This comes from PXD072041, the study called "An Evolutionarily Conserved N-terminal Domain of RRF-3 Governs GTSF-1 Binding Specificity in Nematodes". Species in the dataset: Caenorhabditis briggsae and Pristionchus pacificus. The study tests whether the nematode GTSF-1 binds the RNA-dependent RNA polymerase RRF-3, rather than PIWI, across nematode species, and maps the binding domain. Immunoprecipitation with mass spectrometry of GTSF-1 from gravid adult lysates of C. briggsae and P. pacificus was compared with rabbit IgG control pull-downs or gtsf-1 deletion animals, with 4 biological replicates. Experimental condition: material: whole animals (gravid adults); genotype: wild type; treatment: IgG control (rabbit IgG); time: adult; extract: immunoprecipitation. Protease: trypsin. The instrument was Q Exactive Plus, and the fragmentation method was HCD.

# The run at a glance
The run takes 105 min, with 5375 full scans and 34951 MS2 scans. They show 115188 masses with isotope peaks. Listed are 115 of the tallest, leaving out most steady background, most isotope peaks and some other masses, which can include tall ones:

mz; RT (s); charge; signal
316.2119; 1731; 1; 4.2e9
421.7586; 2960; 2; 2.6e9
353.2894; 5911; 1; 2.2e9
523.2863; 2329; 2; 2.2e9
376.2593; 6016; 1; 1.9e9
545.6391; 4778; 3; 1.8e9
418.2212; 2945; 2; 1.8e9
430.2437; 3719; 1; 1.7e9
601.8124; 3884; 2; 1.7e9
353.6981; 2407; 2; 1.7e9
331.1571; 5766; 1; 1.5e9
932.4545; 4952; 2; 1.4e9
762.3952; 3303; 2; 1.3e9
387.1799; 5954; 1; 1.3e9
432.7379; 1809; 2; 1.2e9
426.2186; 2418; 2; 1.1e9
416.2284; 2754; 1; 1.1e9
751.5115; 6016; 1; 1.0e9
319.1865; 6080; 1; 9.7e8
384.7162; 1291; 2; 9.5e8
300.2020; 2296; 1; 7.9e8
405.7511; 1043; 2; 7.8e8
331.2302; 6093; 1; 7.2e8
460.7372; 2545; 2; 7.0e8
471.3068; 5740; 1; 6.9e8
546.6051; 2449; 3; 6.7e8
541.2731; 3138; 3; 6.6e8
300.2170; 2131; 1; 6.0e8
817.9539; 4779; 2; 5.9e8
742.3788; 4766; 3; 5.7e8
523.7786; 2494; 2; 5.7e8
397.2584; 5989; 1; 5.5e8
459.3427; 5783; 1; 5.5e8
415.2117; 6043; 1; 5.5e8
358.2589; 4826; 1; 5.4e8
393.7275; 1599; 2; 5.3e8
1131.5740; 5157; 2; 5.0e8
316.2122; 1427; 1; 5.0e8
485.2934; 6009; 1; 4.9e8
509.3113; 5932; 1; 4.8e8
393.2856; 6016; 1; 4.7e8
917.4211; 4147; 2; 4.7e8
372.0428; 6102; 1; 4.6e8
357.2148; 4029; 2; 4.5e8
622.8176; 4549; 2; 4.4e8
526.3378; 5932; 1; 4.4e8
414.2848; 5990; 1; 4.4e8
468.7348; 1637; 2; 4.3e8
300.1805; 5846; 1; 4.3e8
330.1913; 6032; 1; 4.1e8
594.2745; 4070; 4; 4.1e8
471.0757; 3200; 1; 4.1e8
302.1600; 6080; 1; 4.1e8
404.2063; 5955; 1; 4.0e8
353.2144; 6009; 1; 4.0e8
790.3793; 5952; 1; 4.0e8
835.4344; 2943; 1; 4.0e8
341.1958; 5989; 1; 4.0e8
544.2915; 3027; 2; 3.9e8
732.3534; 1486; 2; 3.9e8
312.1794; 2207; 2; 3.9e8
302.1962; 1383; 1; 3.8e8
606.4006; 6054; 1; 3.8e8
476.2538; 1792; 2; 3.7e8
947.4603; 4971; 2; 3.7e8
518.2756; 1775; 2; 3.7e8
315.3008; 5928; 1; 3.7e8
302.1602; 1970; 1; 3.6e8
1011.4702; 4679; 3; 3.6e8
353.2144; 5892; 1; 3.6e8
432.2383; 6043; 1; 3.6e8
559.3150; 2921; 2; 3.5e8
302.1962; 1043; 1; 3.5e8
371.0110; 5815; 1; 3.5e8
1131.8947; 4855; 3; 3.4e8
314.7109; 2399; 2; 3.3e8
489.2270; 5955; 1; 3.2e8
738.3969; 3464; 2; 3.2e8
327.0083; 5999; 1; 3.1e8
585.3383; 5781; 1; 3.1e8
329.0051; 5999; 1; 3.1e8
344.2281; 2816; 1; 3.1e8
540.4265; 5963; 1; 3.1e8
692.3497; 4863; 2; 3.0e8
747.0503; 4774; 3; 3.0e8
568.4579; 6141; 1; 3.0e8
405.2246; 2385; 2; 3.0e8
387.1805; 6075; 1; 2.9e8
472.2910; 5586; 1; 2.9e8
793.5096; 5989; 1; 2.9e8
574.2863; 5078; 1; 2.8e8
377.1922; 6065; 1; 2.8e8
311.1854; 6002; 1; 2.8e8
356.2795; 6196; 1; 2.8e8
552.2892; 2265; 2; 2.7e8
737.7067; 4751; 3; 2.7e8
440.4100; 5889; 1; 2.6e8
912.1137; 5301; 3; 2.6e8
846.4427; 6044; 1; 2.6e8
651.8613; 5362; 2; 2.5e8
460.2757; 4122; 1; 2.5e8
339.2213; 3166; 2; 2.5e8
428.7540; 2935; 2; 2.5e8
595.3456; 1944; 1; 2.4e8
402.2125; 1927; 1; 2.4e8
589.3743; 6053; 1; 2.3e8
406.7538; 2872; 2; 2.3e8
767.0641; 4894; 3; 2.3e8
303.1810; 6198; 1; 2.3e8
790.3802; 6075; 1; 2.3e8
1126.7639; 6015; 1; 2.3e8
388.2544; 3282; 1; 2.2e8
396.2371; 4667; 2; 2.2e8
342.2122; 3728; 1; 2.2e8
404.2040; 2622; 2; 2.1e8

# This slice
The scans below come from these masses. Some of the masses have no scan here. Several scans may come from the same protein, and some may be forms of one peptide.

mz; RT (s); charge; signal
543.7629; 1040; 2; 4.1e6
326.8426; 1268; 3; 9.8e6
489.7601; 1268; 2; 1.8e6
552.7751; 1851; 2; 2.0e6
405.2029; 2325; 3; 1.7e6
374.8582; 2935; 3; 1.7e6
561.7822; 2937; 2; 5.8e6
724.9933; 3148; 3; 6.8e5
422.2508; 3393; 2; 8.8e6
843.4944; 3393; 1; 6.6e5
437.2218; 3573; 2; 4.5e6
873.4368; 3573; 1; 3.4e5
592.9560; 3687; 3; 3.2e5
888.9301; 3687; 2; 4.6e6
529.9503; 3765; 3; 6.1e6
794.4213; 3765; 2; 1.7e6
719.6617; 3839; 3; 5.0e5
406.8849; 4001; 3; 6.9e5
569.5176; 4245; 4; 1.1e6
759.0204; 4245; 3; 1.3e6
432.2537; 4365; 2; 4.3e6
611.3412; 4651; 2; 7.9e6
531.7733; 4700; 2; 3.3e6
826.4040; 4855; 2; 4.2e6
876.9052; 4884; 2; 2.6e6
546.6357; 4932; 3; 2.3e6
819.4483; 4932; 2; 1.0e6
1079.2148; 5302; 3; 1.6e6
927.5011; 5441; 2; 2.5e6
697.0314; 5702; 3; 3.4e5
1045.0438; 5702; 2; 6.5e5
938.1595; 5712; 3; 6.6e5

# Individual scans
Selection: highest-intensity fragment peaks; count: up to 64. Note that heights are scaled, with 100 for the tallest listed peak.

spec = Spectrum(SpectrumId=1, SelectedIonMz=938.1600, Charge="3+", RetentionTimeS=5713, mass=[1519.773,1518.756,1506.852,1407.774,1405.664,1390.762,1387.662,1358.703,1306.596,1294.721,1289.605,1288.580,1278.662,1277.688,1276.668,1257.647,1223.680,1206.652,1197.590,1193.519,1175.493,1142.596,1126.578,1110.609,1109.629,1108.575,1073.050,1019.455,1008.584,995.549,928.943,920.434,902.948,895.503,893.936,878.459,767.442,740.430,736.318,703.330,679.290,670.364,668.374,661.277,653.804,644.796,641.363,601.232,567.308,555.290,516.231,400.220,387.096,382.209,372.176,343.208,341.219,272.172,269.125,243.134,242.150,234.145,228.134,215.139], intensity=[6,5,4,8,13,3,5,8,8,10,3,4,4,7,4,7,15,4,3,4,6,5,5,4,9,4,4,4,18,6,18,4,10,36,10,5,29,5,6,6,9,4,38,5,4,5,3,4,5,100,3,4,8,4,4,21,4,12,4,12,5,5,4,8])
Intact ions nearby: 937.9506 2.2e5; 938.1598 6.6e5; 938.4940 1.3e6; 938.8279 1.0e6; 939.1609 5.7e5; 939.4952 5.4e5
First choice: IEEGSYGPWSSIVIANTLQVLPDAPR
Assignment confidence: 99%
Other candidates: none close
Peak annotations: a2 215.139, int. QV 228.134, int. LQ 242.150, b2 243.134, y2 272.172, int. LQV 341.219, y3 343.208, b3 372.176, int. IANT 400.220, b5 516.231, y5 555.290, b6-18 661.277, y6 668.374, b6 679.290, b7 736.318, y7 767.442, y8-17 878.459, y8 895.503, y9 1008.584, b9 1019.455, y10 1109.629, b11-18 1175.493, b11 1193.519, y11-17 1206.652, y11 1223.680, y24-18^2+ 1276.668, y12-17 1277.688, b12-18 1288.580, y12 1294.721, b12 1306.596, b13-18 1387.662, y13-17 1390.762, b13 1405.664, y13 1407.774, y14 1506.852, b14 1518.756

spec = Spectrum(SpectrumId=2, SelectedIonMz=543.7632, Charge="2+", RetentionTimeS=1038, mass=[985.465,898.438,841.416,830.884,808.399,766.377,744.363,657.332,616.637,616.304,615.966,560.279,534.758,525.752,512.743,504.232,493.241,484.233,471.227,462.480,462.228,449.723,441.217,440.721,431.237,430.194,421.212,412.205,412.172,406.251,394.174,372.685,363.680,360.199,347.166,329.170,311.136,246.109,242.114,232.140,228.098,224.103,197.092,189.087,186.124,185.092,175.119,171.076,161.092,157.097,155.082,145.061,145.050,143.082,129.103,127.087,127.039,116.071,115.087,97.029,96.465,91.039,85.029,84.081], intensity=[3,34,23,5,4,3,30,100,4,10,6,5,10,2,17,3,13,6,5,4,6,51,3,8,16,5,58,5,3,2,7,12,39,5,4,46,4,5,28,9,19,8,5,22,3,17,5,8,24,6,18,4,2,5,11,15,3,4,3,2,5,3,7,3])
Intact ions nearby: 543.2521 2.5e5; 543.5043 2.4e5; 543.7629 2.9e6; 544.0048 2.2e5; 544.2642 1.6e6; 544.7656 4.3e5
First choice: TSGPSPEAQGR
Assignment confidence: 99%
Other candidates: none close
Peak annotations: int. GP-28 127.087, int. SG 145.061, int. GP 155.082, int. PS-28 157.097, a2 161.092, b2-18 171.076, y1 175.119, int. PS 185.092, b2 189.087, int. SGP-18 224.103, b3-18 228.098, y2 232.140, int. SGP 242.114, b3 246.109, y6^2+ 329.170, y3 360.199, y7-18^2+ 363.680, y7^2+ 372.685, y8-18^2+ 412.205, y8^2+ 421.212, b5 430.194, y4 431.237, y9-18^2+ 440.721, y9^2+ 449.723, y10-18^2+ 484.233, y10^2+ 493.241, precursor-18^2+ 534.758, y5 560.279, y6 657.332, y7 744.363, y8 841.416, y9 898.438, y10 985.465

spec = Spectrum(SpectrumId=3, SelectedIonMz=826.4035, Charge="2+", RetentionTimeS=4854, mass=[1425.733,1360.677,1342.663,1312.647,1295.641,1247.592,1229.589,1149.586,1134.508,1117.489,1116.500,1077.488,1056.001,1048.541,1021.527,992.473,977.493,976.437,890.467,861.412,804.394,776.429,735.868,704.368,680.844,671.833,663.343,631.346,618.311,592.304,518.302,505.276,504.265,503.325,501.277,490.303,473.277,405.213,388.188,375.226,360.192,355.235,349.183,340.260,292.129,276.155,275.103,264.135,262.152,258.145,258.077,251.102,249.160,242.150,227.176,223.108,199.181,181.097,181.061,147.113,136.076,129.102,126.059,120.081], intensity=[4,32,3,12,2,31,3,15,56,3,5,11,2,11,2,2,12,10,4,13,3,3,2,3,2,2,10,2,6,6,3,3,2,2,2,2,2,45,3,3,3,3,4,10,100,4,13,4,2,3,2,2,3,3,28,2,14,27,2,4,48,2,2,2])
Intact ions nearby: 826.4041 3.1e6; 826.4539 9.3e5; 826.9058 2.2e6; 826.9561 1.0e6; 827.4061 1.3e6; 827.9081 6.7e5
First choice: YQLLGTDGWNEVEK
Assignment confidence: 99%
Other candidates: none close
Peak annotations: y1-18 129.102, imm Y 136.076, y1 147.113, int. LL-28 199.181, int. LL 227.176, int. QL 242.150, y2-18 258.145, a2 264.135, b2-17 275.103, y2 276.155, b2 292.129, int. QLL 355.235, y3 375.226, b3-17 388.188, b3 405.213, a4 490.303, b4-17 501.277, y4 504.265, b4 518.302, y5 618.311, y12-18^2+ 671.833, y12^2+ 680.844, y13-18^2+ 735.868, y6 804.394, y7 861.412, y8 976.437, y9 1077.488, y10-18 1116.500, y10-17 1117.489, y10 1134.508, y11-18 1229.589, y11 1247.592, y12-18 1342.663, y12 1360.677

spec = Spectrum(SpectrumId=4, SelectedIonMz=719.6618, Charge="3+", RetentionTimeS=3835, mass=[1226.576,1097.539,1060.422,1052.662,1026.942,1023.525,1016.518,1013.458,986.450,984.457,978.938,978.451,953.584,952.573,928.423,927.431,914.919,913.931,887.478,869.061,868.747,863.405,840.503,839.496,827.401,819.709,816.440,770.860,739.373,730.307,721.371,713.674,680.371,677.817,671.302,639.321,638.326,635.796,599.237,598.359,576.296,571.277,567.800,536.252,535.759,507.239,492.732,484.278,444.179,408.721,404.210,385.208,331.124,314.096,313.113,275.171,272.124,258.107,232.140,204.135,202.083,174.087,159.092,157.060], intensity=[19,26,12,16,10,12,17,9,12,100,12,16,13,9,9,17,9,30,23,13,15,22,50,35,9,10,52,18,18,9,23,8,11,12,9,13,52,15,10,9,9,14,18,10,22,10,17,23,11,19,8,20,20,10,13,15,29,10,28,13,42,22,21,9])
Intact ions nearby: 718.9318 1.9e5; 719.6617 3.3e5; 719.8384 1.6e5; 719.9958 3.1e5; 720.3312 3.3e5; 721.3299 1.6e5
First choice: NSETGQWQEIGGMTPHEAGK
Assignment confidence: 99%
Other candidates: none close
Peak annotations: imm W 159.092, a2 174.087, b2 202.083, y2 204.135, int. QE 258.107, y3 275.171, b3-18 313.113, b3-17 314.096, b3 331.124, y4 404.210, y10^2+ 492.732, b6-18 599.237, y6 638.326, y13^2+ 677.817, y7-18 721.371, y7 739.373, y14^2+ 770.860, y16^2+ 863.405, y17^2+ 913.931, y9 927.431, y18^2+ 978.451, y10 984.457, y19-17^2+ 1013.458, b9 1060.422, y11 1097.539, y12 1226.576

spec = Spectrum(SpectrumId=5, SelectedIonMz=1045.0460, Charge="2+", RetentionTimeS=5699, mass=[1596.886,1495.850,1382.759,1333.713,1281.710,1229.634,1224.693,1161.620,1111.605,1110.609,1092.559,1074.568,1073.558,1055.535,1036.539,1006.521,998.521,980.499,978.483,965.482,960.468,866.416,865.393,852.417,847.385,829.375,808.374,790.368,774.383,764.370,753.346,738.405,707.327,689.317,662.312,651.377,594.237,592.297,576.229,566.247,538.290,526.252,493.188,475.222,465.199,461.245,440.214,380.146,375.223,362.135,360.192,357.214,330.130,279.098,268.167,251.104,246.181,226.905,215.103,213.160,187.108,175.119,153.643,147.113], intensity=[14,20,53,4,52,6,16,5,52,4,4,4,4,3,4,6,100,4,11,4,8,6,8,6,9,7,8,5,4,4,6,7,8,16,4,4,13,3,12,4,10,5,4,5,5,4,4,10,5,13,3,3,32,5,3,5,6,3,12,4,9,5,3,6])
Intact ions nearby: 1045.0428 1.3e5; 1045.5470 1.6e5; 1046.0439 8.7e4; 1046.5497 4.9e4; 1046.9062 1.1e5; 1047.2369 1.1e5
First choice: DVDYTLTGLLPYSLYEVK
Assignment confidence: 99%
Other candidates: none close
Peak annotations: y1 147.113, a2 187.108, b2 215.103, y2 246.181, int. YS 251.104, int. DY 279.098, b3 330.130, y3-18 357.214, int. DYT-18 362.135, y3 375.223, int. DYT 380.146, a4 465.199, b4 493.188, y4 538.290, a5 566.247, b5-18 576.229, b5 594.237, y5 651.377, b6-18 689.317, b6 707.327, y6 738.405, int. PYSLYE 753.346, b7-18 790.368, b7 808.374, b8-18 847.385, b8 865.393, b9-18 960.468, b9 978.483, y8-18 980.499, y8 998.521, precursor-17^2+ 1036.539, b10-18 1073.558, b10-18 isotope 1074.568, y9 1111.605, y10 1224.693, y11 1281.710, y12 1382.759, y13 1495.850, y14 1596.886

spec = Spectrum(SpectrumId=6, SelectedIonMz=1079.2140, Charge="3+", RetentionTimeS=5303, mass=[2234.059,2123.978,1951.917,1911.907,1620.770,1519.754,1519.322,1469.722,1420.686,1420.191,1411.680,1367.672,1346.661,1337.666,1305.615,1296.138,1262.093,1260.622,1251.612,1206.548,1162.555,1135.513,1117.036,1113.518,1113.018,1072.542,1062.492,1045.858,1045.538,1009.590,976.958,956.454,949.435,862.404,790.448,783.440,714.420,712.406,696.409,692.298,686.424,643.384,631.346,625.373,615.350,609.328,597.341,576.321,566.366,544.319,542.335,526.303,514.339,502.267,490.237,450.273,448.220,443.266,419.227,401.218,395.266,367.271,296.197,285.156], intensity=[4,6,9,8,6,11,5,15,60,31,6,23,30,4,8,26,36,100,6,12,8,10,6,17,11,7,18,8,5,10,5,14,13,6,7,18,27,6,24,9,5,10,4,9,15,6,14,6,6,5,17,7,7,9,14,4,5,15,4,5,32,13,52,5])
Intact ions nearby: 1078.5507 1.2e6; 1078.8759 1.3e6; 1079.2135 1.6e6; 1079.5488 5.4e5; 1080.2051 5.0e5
First choice: VPVVFTAPVVTPDGPHSLDVAWSAVSDSNNR picked at isotope +2
Assignment confidence: 99%
Other candidates: none close
Peak annotations: b3 296.197, a4 367.271, b4 395.266, int. VFTA 419.227, int. PVVF 443.266, y4 490.237, a5 514.339, b5 542.335, int. PVVTPD 609.328, int. PVVFTA 615.350, b6-18 625.373, b6 643.384, a7 686.424, y6 692.298, b7-18 696.409, b7 714.420, y8 862.404, y9 949.435, y18^2+ 956.454, y20^2+ 1062.492, precursor-18^3+ 1072.542, y21^2+ 1113.018, y21^2+ isotope 1113.518, y10 1135.513, y22^2+ 1162.555, y11 1206.548, y24-18^2+ 1251.612, y24^2+ 1260.622, y25^2+ 1296.138, y12 1305.615, y26^2+ 1346.661, y27-17^2+ 1411.680, y27^2+ 1420.191, y27^2+ isotope 1420.686, y28^2+ 1469.722, y15 1620.770, y18 1911.907, y20 2123.978

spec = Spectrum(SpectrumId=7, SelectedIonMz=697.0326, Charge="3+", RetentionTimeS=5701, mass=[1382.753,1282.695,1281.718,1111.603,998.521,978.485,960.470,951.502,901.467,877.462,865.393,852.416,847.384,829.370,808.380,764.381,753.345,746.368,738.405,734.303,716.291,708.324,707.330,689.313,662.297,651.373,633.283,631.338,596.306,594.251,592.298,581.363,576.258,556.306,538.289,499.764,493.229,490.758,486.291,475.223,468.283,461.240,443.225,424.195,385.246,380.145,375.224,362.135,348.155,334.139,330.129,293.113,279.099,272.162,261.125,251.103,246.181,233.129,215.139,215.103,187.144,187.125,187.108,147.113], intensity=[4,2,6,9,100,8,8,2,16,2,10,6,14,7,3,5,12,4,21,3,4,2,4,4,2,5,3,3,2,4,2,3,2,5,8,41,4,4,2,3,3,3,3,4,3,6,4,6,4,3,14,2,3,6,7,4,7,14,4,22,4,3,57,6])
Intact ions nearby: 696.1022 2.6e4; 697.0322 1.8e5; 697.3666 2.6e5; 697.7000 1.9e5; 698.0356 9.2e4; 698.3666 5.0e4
Same neutral mass as scan 5, at another charge and at about the same time. Recurring here: that scan's y3, y4, y5, y6, y8, y9, y11 and y12.
First choice: DVDYTLTGLLPYSLYEVK
Assignment confidence: 99%
Other candidates: none close
Peak annotations: y1 147.113, a2 187.108, int. TL-28 187.144, b2 215.103, int. TL 215.139, int. PY-28 233.129, y2 246.181, int. YS 251.103, int. PY 261.125, int. LTG 272.162, int. DY 279.099, int. YE 293.113, b3 330.129, int. PYS 348.155, int. DYT-18 362.135, y3 375.224, int. DYT 380.145, int. LTGL 385.246, int. LPYS 461.240, y8-18^2+ 490.758, int. DYTL 493.229, y8^2+ 499.764, y4 538.289, y9^2+ 556.306, y5 651.373, b6-18 689.313, b6 707.330, y6 738.405, int. PYSLYE 753.345, b7 808.380, b8-18 847.384, b8 865.393, y7 901.467, b9-18 960.470, b9 978.485, y8 998.521, y9 1111.603, y11 1281.718, y12 1382.753

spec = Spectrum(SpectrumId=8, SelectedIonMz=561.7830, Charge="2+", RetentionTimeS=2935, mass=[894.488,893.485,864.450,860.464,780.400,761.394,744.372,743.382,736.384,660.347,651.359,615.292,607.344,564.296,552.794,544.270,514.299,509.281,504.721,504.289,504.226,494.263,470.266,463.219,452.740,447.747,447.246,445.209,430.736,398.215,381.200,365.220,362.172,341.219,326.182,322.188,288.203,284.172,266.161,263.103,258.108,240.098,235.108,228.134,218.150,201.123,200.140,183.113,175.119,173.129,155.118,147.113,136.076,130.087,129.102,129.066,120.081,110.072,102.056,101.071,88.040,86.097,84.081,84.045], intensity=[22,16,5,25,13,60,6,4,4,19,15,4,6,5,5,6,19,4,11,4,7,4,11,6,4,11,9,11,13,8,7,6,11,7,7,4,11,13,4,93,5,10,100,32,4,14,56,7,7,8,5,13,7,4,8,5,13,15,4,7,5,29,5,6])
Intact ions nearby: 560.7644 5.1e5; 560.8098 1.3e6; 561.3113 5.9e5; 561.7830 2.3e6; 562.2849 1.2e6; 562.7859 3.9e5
First choice: DFVTVYNHK
Assignment confidence: 99%
Other candidates: none close
Peak annotations: imm K-17 84.081, a1 88.040, imm H 110.072, imm F 120.081, y1-18 129.102, y1-17 130.087, imm Y 136.076, y1 147.113, int. VT-28 173.129, int. VT-18 183.113, int. VT 201.123, a2 235.108, b2 263.103, y2-18 266.161, y2 284.172, b3 362.172, y6^2+ 381.200, y3 398.215, y7^2+ 430.736, b4-18 445.209, b4 463.219, y5 660.347, y6-18 743.382, y6-17 744.372, y6 761.394, y7 860.464
Likely interfering peptide: NILEHPEIR (2+), giving y1 175.119, b2 228.134, y2 288.203, b3 341.219, y4 514.299, y5 651.359, y6 780.400, y7 893.485

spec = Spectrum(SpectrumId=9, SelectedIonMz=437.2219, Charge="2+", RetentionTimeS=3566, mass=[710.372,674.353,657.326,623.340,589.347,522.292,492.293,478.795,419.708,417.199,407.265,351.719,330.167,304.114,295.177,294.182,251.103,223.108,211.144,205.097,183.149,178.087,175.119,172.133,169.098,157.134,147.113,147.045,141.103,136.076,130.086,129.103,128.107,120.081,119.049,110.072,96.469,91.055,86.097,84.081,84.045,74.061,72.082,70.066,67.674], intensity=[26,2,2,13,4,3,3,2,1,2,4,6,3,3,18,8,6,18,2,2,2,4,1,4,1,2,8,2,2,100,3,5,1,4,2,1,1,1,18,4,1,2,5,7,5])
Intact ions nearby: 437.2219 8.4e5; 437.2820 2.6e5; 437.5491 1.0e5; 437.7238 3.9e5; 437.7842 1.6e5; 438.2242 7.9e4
First choice: YSTDLFK
Assignment confidence: 99%
Other candidates: none close
Peak annotations: imm T 74.061, imm K-17 84.081, imm L/I 86.097, imm F 120.081, y1-18 129.103, y1-17 130.086, imm Y 136.076, y1 147.113, a2 223.108, b2 251.103, y2 294.182, int. STD 304.114, int. TDL 330.167, y3 407.265, int. STDL 417.199, y4 522.292, y5 623.340, y6 710.372

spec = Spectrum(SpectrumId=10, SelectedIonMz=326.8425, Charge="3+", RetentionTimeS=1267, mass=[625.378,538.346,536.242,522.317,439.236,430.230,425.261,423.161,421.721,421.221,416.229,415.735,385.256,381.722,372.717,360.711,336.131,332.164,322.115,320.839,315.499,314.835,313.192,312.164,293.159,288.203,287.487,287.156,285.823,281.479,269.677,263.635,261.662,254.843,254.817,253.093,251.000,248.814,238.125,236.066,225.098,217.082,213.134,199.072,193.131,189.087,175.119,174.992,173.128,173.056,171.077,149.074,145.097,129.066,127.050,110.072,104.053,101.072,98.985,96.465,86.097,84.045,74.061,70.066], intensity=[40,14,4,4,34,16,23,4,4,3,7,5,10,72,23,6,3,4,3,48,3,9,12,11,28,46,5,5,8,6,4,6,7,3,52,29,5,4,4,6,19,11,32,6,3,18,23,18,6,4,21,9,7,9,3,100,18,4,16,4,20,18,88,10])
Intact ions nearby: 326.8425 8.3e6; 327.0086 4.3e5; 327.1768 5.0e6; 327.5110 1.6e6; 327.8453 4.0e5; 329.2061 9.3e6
First choice: TDHSLHIR
Assignment confidence: 99%
Other candidates: none close
Peak annotations: a1 74.061, imm L/I 86.097, imm H 110.072, y1 175.119, a2 189.087, b2-18 199.072, y3^2+ 213.134, b2 217.082, int. HS 225.098, int. DH 253.093, y6^3+ 254.817, y4^2+ 269.677, y2 288.203, y7^3+ 293.159, y5^2+ 313.192, precursor-18^3+ 320.839, b3-18 336.131, y6-18^2+ 372.717, y6^2+ 381.722, b4-18 423.161, y3 425.261, y7-18^2+ 430.230, y7^2+ 439.236, b5-18 536.242, y4 538.346, y5 625.378

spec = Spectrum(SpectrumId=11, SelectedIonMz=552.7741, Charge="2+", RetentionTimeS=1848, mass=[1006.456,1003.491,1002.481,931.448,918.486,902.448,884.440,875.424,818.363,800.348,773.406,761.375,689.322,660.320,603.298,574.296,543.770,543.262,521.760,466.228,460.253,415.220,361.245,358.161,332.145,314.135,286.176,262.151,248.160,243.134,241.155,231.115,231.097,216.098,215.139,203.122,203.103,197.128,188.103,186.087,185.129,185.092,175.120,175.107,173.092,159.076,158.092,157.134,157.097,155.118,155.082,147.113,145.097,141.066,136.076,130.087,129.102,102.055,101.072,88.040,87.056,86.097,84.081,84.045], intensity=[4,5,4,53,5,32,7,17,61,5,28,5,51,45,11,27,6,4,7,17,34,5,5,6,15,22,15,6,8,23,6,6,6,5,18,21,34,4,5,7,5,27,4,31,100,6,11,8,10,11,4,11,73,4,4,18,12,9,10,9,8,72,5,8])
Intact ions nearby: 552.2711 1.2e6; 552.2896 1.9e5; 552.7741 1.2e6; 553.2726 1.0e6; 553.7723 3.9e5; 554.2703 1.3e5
First choice: TTELGPEETK
Assignment confidence: 99%
Other candidates: none close
Peak annotations: imm E-18 84.045, imm K-17 84.081, imm L/I 86.097, imm E 102.055, y1-18 129.102, y1-17 130.087, y1 147.113, a2 175.107, b2-18 185.092, b2 203.103, y2 248.160, b3-18 314.135, b3 332.145, precursor-18^2+ 543.770, y5 603.298, y6 660.320, y7 773.406, y8-18 884.440, y8 902.448, y9 1003.491

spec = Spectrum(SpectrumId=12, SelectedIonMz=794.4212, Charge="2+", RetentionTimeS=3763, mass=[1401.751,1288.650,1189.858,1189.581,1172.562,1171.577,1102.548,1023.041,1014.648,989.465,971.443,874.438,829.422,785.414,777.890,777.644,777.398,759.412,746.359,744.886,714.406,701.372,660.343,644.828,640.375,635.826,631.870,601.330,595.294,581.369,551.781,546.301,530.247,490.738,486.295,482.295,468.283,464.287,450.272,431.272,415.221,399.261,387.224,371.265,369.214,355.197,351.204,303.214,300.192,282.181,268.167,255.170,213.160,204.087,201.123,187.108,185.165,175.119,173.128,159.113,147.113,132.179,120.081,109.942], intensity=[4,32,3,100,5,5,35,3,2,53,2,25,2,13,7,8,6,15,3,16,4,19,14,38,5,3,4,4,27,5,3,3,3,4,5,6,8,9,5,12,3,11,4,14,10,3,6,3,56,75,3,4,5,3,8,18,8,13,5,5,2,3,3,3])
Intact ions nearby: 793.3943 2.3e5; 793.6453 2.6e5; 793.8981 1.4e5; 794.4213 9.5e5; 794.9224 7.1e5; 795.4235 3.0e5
First choice: VSIVSLDDVNDQKR
Assignment confidence: 99%
Other candidates: none close
Peak annotations: a2 159.113, int. SI-28 173.128, y1 175.119, int. IV-28 185.165, b2 187.108, int. SI 201.123, int. IV 213.160, b3-18 282.181, b3 300.192, y2 303.214, a4 371.265, int. SIVS 387.224, b4 399.261, int. VSLD 415.221, y3 431.272, b5-18 468.283, b5 486.295, y4 546.301, y9^2+ 551.781, b6-18 581.369, y10^2+ 595.294, y11-18^2+ 635.826, y11^2+ 644.828, y5 660.343, y12^2+ 701.372, b7 714.406, y13^2+ 744.886, y6 759.412, precursor-18^2+ 785.414, y7 874.438, y8 989.465, y9 1102.548, y10-18 1171.577, y10-17 1172.562, y10 1189.581, y11 1288.650

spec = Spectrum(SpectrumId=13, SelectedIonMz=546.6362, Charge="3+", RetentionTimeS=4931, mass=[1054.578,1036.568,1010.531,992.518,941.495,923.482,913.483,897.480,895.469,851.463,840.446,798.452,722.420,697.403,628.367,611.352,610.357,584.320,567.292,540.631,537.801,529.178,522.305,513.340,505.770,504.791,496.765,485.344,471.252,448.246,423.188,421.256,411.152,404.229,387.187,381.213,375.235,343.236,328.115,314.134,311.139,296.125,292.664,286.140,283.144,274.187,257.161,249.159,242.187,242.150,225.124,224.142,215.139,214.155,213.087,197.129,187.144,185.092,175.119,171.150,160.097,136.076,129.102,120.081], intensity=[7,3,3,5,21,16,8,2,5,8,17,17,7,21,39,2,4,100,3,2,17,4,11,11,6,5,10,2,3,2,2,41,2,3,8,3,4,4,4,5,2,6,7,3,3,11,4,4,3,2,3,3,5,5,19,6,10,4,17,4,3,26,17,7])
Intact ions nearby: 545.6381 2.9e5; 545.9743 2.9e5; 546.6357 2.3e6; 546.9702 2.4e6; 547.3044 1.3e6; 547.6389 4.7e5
First choice: KLTGLDPDTLYFVR
Assignment confidence: 99%
Other candidates: none close
Peak annotations: imm F 120.081, imm Y 136.076, y1 175.119, int. DP-28 185.092, int. LT-28 187.144, int. LT-18 197.129, int. DP 213.087, int. LT 215.139, b2 242.187, y2-17 257.161, y2 274.187, int. YF-28 283.144, int. GLD 286.140, y4^2+ 292.664, int. PDT-18 296.125, int. YF 311.139, int. PDT 314.134, int. DPD 328.115, b3 343.236, int. TGLD 387.187, y3-17 404.229, y3 421.256, b9^2+ 471.252, a5 485.344, y8-18^2+ 496.765, y8^2+ 505.770, b5 513.340, precursor-18^3+ 540.631, y4-17 567.292, y4 584.320, b6-18 610.357, b6 628.367, y5 697.403, y6 798.452, b8 840.446, y7-18 895.469, y7 913.483, b9-18 923.482, b9 941.495, y8-18 992.518, y8 1010.531, b10-18 1036.568, b10 1054.578

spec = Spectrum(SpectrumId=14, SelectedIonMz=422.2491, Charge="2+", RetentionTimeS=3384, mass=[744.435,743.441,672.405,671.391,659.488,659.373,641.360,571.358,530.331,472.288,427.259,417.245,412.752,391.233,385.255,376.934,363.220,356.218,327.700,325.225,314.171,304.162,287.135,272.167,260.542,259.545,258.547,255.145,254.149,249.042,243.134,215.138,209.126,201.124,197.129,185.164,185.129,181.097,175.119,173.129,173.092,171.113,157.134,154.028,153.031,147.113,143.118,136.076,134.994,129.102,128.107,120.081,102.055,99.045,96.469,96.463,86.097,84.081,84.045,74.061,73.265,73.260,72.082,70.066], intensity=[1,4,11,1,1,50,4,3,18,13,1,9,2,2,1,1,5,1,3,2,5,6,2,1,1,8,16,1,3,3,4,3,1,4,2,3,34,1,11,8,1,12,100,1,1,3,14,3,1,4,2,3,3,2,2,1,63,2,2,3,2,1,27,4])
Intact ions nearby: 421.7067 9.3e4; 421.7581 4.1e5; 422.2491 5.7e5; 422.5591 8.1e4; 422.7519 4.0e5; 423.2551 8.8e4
First choice: AIELIER
Assignment confidence: 85%
Other candidates: ALELLER 10%
Peak annotations under the best match: imm E-18 84.045, imm L/I 86.097, imm E 102.055, a2 157.134, y1 175.119, b2 185.129, int. IE-28 215.138, int. IE 243.134, y2-17 287.135, y2 304.162, b3 314.171, int. IEL 356.218, y3 417.245, b4 427.259, y4 530.331, y5-18 641.360, y5 659.373

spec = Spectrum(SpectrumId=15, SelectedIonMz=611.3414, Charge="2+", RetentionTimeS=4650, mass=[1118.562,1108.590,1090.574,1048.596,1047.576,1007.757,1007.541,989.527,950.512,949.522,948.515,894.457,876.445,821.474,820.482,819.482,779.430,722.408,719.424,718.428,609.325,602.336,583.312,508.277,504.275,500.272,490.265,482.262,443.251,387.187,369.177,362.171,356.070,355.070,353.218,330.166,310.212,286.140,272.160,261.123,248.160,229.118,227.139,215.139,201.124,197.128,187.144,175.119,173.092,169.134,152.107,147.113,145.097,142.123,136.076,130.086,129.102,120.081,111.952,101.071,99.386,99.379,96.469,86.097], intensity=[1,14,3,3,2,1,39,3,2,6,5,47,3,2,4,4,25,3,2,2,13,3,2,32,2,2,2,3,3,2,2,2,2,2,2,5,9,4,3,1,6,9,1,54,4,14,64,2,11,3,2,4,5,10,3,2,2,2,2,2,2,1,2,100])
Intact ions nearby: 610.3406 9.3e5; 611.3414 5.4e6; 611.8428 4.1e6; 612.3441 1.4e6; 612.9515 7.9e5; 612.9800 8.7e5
First choice: ITIDGLTPYTK
Assignment confidence: 99%
Other candidates: none close
Peak annotations: imm L/I 86.097, y1-18 129.102, y1-17 130.086, imm Y 136.076, y1 147.113, a2 187.144, b2-18 197.128, int. ID-28 201.124, b2 215.139, int. ID 229.118, y2 248.160, int. PY 261.123, int. GLT 272.160, int. IDG 286.140, b3-18 310.212, int. TID 330.166, int. TPY 362.171, int. TIDG 387.187, b4 443.251, b5-18 482.262, y4-18 490.265, b5 500.272, y9^2+ 504.275, y4 508.277, precursor-18^2+ 602.336, y5 609.325, y6 722.408, y7 779.430, y8-18 876.445, y8 894.457, y9-18 989.527, y9 1007.541, y10-18 1090.574, y10 1108.590

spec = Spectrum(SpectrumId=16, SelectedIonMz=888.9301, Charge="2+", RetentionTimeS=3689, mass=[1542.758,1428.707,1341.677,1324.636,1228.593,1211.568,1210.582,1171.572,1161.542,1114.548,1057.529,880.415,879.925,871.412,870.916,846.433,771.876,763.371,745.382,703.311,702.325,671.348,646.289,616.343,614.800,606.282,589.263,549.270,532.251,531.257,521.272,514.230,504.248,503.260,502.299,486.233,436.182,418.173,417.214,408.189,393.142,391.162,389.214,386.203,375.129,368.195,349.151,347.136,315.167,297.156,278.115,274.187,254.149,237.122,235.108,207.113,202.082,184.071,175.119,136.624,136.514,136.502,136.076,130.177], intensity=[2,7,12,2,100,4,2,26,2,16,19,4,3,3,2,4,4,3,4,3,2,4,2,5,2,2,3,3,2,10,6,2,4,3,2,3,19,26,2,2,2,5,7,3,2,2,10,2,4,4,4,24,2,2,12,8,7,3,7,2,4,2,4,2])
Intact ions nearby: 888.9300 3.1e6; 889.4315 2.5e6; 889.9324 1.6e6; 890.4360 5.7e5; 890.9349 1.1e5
First choice: AYNSIGGGPNTENLDVR
Assignment confidence: 99%
Other candidates: none close
Peak annotations: imm Y 136.076, y1 175.119, int. NS-18 184.071, int. NS 202.082, a2 207.113, b2 235.108, y2 274.187, int. YN 278.115, int. NSI-18 297.156, int. NSI 315.167, b3 349.151, y3 389.214, a4 408.189, b4-18 418.173, b4 436.182, y4 502.299, a5 521.272, b5-18 531.257, b5 549.270, b6-17 589.263, y12^2+ 614.800, y5 616.343, b7-17 646.289, y13^2+ 671.348, b8-18 702.325, b8-17 703.311, y6 745.382, y15-17^2+ 763.371, y15^2+ 771.876, y7 846.433, precursor-18^2+ 879.925, precursor-17^2+ 880.415, y9 1057.529, y10 1114.548, y11 1171.572, y12-18 1210.582, y12-17 1211.568, y12 1228.593, y13 1341.677, y14 1428.707, y15 1542.758

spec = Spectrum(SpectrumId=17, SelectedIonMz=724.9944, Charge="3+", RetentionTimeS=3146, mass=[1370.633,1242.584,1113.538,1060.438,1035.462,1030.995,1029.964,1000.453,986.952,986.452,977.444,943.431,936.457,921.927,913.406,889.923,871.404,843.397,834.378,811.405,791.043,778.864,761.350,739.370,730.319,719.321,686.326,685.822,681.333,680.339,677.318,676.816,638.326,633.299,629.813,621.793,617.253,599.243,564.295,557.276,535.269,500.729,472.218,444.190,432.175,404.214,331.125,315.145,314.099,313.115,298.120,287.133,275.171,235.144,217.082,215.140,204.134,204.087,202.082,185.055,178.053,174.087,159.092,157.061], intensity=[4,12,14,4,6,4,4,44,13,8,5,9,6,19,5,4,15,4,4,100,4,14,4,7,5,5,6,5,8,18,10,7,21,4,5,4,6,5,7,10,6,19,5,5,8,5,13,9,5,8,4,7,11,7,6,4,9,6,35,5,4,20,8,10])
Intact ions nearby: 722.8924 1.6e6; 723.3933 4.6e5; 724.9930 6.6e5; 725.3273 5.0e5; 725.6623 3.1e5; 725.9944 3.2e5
Compared with scan 4, this peptide measures about 16.00 Da heavier. Recurring here: that scan's b2, b3, b9, y2, y3, y4, y6 and y7. Moved by the same mass, divided by the ion's charge: that scan's y9 to 943.431, y10 to 1000.453, y10^2+ to 500.729, y11 to 1113.538, y12 to 1242.584.
First choice: NSETGQWQEIGGM(ox)TPHEAGK
Assignment confidence: 99%
Other candidates: none close
Peak annotations: imm W 159.092, a2 174.087, b2-17 185.055, b2 202.082, y2 204.134, int. SE 217.082, y3 275.171, int. TGQ 287.133, b3-18 313.115, b3-17 314.099, int. QW 315.145, b3 331.125, y4 404.214, b4 432.175, int. WQE 444.190, y9^2+ 472.218, y10^2+ 500.729, y11^2+ 557.276, b6-18 599.243, b6 617.253, y12^2+ 621.793, y6 638.326, y13-18^2+ 676.816, y13-18^2+ isotope 677.318, y13^2+ 685.822, y13^2+ isotope 686.326, precursor-17^3+ 719.321, y7 739.370, y14^2+ 778.864, y15-17^2+ 834.378, y16^2+ 871.404, y17-64^2+ 889.923, y17-17^2+ 913.406, y17^2+ 921.927, y10-64 936.457, y9 943.431, y18-18^2+ 977.444, y18^2+ 986.452, y18^2+ isotope 986.952, y10 1000.453, y19^2+ 1029.964, b9 1060.438, y11 1113.538, y12 1242.584, y13 1370.633

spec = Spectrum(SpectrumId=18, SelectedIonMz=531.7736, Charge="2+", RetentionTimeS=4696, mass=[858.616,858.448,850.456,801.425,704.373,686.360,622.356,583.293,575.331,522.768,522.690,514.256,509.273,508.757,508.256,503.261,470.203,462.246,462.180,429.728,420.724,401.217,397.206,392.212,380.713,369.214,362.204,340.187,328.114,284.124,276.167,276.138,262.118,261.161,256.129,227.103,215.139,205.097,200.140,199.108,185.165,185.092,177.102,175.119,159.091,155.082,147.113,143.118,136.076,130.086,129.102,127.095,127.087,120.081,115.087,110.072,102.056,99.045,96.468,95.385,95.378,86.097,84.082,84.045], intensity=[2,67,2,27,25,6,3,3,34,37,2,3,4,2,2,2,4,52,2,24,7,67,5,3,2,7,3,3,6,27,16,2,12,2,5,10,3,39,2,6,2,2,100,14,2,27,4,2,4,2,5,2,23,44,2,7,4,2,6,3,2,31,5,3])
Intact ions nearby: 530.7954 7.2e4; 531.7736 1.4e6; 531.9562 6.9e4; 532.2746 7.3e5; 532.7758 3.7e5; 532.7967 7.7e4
First choice: GFGPEIWTR
Assignment confidence: 99%
Other candidates: none close
Peak annotations: imm E-18 84.045, imm L/I 86.097, imm E 102.056, imm F 120.081, int. GP-28 127.087, int. GP 155.082, imm W 159.091, y1 175.119, a2 177.102, int. PE-28 199.108, b2 205.097, int. PE 227.103, b3 262.118, y2 276.167, int. GPE 284.124, int. PEI 340.187, y6-18^2+ 392.212, int. GPEI 397.206, y6^2+ 401.217, y7-18^2+ 420.724, y7^2+ 429.728, y3 462.246, b5-18 470.203, y8^2+ 503.261, precursor-18^2+ 522.768, y4 575.331, b6-18 583.293, y5-18 686.360, y5 704.373, y6 801.425, y7 858.448

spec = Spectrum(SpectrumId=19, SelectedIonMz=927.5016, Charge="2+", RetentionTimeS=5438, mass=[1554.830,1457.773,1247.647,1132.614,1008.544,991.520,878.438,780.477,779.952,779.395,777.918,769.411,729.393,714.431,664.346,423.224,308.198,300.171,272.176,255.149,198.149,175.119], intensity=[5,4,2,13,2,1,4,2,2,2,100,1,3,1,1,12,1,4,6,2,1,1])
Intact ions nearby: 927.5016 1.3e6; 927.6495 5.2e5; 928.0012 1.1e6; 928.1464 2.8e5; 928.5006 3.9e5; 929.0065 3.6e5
First choice: WLPPLDPQNLITQYR
Assignment confidence: 90%
Other candidates: none close
Peak annotations: y1 175.119, a2 272.176, b2 300.171, int. LPP 308.198, int. PPLD 423.224, y12^2+ 729.393, y13-17^2+ 769.411, y13^2+ 777.918, y9 1132.614, y10 1247.647, y12 1457.773, y13 1554.830

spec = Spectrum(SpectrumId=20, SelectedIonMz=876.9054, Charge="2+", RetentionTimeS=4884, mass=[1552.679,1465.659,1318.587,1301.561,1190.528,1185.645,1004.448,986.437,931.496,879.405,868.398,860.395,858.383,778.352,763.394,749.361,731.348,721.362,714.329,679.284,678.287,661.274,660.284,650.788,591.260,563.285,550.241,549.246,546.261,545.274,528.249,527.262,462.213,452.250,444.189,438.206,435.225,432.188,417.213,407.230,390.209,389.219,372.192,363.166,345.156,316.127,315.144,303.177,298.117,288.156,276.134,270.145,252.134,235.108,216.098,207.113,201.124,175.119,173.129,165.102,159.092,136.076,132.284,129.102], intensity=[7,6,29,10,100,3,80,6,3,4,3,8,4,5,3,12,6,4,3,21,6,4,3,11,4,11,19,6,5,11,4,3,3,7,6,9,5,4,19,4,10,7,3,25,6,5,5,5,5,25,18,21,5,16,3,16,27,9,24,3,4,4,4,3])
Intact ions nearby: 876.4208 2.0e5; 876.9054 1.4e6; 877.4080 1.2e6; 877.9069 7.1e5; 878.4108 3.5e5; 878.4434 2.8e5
First choice: SLSFQWEPVEC(cam)SQR
Assignment confidence: 99%
Other candidates: none close
Peak annotations: imm W 159.092, a2 173.129, y1 175.119, b2 201.124, int. SF-28 207.113, int. SQ 216.098, int. SF 235.108, b3-18 270.145, int. FQ 276.134, b3 288.156, int. WE-18 298.117, y2 303.177, int. QW 315.144, int. WE 316.127, int. SFQ-18 345.156, int. SFQ 363.166, y3 390.209, a4 407.230, b4-18 417.213, b4 435.225, y7^2+ 438.206, int. QWE 444.189, int. FQW 462.213, b5-18 545.274, b5-17 546.261, int. SFQW 549.246, y4 550.241, b5 563.285, int. FQWE 591.260, y10-18^2+ 650.788, y5-18 661.274, y5 679.284, b6-18 731.348, b6 749.361, y6 778.352, y7-17 858.383, b7-18 860.395, precursor-17^2+ 868.398, y8-18 986.437, y8 1004.448, y9 1190.528, y10-17 1301.561, y10 1318.587, y11 1465.659, y12 1552.679

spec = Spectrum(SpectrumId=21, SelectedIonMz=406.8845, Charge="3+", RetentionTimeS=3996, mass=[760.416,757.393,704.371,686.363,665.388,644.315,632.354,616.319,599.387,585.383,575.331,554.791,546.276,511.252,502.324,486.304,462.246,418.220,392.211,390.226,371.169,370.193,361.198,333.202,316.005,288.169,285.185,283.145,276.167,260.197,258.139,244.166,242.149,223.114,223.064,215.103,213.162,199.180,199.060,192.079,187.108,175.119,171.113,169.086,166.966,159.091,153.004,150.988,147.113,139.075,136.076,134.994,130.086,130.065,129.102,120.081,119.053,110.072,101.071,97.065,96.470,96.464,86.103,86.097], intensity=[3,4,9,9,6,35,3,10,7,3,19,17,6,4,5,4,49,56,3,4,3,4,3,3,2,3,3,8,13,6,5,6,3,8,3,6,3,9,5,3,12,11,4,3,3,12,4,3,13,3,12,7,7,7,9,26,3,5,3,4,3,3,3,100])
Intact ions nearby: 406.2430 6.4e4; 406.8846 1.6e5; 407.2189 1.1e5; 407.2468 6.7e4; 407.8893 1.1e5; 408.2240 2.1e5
Relative to scan 18, the neutral mass is about 156.10 Da heavier. Shared peaks include that scan's y1, y2, y3, y4 and y5. Moved by the same mass: scan 18's b2 to 361.198 (b3 here), b3 to 418.220 (b4 here).
First choice: RGFGPEIWTR
Assignment confidence: 99%
Other candidates: none close
Peak annotations: imm L/I 86.097, imm F 120.081, imm W 159.091, y1 175.119, y3-17^2+ 223.114, b5^2+ 258.139, y2 276.167, y4^2+ 288.169, a3 333.202, b3 361.198, a4 390.226, y6-18^2+ 392.211, b4 418.220, y3 462.246, y4 575.331, a6 616.319, b6 644.315, y5-18 686.363, y5 704.371, b7 757.393

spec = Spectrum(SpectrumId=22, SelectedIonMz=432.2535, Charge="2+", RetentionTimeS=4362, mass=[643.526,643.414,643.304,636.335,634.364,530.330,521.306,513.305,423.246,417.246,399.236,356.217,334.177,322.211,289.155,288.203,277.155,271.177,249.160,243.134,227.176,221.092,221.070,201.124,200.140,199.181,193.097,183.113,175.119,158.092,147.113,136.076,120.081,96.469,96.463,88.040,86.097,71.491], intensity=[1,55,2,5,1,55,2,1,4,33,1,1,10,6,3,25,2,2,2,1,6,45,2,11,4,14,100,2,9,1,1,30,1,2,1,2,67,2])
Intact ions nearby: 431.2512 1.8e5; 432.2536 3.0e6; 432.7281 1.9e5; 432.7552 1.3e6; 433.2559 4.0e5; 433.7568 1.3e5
First choice: GYIIEIR
Assignment confidence: 40%
Other candidates: GYLIEIR 40%
Peak annotations under the best match: imm L/I 86.097, imm Y 136.076, y1-17 158.092, y1 175.119, a2 193.097, int. II-28 199.181, b2 221.092, int. II 227.176, int. IE 243.134, int. YI-28 249.160, y2-17 271.177, int. YI 277.155, y2 288.203, y5^2+ 322.211, b3 334.177, int. IIE 356.217, y3-18 399.236, y3 417.246, precursor-18^2+ 423.246, y4-17 513.305, y4 530.330, y5 643.414

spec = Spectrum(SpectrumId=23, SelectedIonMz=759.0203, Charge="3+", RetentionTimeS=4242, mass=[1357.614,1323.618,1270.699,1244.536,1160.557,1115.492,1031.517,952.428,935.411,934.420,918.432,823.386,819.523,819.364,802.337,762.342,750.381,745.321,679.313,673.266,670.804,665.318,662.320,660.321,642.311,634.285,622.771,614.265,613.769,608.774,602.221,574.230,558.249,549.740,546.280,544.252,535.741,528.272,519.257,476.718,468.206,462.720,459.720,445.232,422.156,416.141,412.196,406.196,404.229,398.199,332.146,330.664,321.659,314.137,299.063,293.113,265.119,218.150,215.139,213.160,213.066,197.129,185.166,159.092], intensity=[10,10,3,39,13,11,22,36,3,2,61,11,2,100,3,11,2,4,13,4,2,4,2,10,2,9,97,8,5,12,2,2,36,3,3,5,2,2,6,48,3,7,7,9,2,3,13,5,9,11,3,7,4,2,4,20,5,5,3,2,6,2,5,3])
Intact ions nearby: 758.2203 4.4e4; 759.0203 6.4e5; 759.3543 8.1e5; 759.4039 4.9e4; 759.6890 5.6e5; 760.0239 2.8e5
First choice: HGHITNYEYEIVGQDDWAK
Assignment confidence: 99%
Other candidates: none close
Peak annotations: imm W 159.092, int. IV-28 185.166, int. IT-18 197.129, int. IV 213.160, int. IT 215.139, y2 218.150, int. YE-28 265.119, int. YE 293.113, b3-18 314.137, b6-18^2+ 321.659, b6^2+ 330.664, b3 332.146, y3 404.229, int. YEI 406.196, b7^2+ 412.196, int. GQDD 416.141, int. EYE 422.156, b4 445.232, y8^2+ 459.720, b8-17^2+ 468.206, b8^2+ 476.718, y4 519.257, b5-18 528.272, b5 546.280, b9-17^2+ 549.740, b9^2+ 558.249, b10-18^2+ 613.769, b10-18^2+ isotope 614.265, b10^2+ 622.771, y5 634.285, b6-18 642.311, b6 660.321, y11^2+ 662.320, b11-17^2+ 670.804, b11^2+ 679.313, y6-17 745.321, y6 762.342, y7-17 802.337, y7 819.364, b7 823.386, y8 918.432, b8-18 934.420, b8 952.428, y9 1031.517, b9 1115.492, y10 1160.557, b10 1244.536, y11 1323.618, b11 1357.614

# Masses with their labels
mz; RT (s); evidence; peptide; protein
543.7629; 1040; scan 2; TSGPSPEAQGR; Fibronectin type-III domain-containing protein (A0A8R1UDF7)
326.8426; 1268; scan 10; TDHSLHIR; Fibronectin type-III domain-containing protein (A0A8R1UDF7)
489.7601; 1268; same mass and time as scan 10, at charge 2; TDHSLHIR; Fibronectin type-III domain-containing protein (A0A8R1UDF7)
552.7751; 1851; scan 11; TTELGPEETK; Fibronectin type-III domain-containing protein (A0A8R1UDF7)
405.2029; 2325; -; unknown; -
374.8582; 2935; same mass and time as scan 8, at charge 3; DFVTVYNHK; Fibronectin type-III domain-containing protein (A0A8R1UDF7)
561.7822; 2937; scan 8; DFVTVYNHK; Fibronectin type-III domain-containing protein (A0A8R1UDF7)
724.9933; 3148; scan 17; NSETGQWQEIGGM(ox)TPHEAGK; Fibronectin type-III domain-containing protein (A0A8R1UDF7)
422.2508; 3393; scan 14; AIELIER; Fibronectin type-III domain-containing protein (A0A8R1UDF7)
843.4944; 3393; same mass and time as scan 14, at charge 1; AIELIER; Fibronectin type-III domain-containing protein (A0A8R1UDF7)
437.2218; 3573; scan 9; YSTDLFK; Fibronectin type-III domain-containing protein (A0A8R1UDF7)
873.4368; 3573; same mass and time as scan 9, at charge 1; YSTDLFK; Fibronectin type-III domain-containing protein (A0A8R1UDF7)
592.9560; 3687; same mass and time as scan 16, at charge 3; AYNSIGGGPNTENLDVR; Fibronectin type-III domain-containing protein (A0A8R1UDF7)
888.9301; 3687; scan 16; AYNSIGGGPNTENLDVR; Fibronectin type-III domain-containing protein (A0A8R1UDF7)
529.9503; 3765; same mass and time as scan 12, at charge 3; VSIVSLDDVNDQKR; Fibronectin type-III domain-containing protein (A0A8R1UDF7)
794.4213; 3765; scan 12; VSIVSLDDVNDQKR; Fibronectin type-III domain-containing protein (A0A8R1UDF7)
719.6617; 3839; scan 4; NSETGQWQEIGGMTPHEAGK; Fibronectin type-III domain-containing protein (A0A8R1UDF7)
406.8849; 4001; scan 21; RGFGPEIWTR; Fibronectin type-III domain-containing protein (A0A8R1UDF7)
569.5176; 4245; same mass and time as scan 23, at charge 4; HGHITNYEYEIVGQDDWAK; Fibronectin type-III domain-containing protein (A0A8R1UDF7)
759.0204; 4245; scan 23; HGHITNYEYEIVGQDDWAK; Fibronectin type-III domain-containing protein (A0A8R1UDF7)
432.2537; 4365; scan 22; GYIIEIR (I or L uncertain); Fibronectin type-III domain-containing protein (A0A8R1UDF7)
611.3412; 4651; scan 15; ITIDGLTPYTK; Fibronectin type-III domain-containing protein (A0A8R1UDF7)
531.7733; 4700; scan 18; GFGPEIWTR; Fibronectin type-III domain-containing protein (A0A8R1UDF7)
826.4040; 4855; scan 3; YQLLGTDGWNEVEK; Fibronectin type-III domain-containing protein (A0A8R1UDF7)
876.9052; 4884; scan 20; SLSFQWEPVEC(cam)SQR; Fibronectin type-III domain-containing protein (A0A8R1UDF7)
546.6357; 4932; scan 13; KLTGLDPDTLYFVR; Fibronectin type-III domain-containing protein (A0A8R1UDF7)
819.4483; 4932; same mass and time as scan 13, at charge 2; KLTGLDPDTLYFVR; Fibronectin type-III domain-containing protein (A0A8R1UDF7)
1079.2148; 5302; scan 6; VPVVFTAPVVTPDGPHSLDVAWSAVSDSNNR picked at isotope +2; Fibronectin type-III domain-containing protein (A0A8R1UDF7)
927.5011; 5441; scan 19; WLPPLDPQNLITQYR; Fibronectin type-III domain-containing protein (A0A8R1UDF7)
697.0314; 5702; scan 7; DVDYTLTGLLPYSLYEVK; Fibronectin type-III domain-containing protein (A0A8R1UDF7)
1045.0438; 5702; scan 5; DVDYTLTGLLPYSLYEVK; Fibronectin type-III domain-containing protein (A0A8R1UDF7)
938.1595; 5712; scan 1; IEEGSYGPWSSIVIANTLQVLPDAPR; Fibronectin type-III domain-containing protein (A0A8R1UDF7)

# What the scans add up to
- Scans 1, 2, 3, 4, 5, 6, 7, 8, 9, 10, 11, 12, 13, 14, 15, 16, 17, 18, 19, 20, 21, 22 and 23: 21 peptides of Fibronectin type-III domain-containing protein (WBGene00107389, A0A8R1UDF7, Pristionchus pacificus). These scans cover residues 1831-1857, 1862-1871, 1896-1928, 1941-1951, 1958-1974, 2018-2031, 2068-2137, 2169-2216, 2219-2245, 2251-2264 and 2274-2284 of its 4352 residues.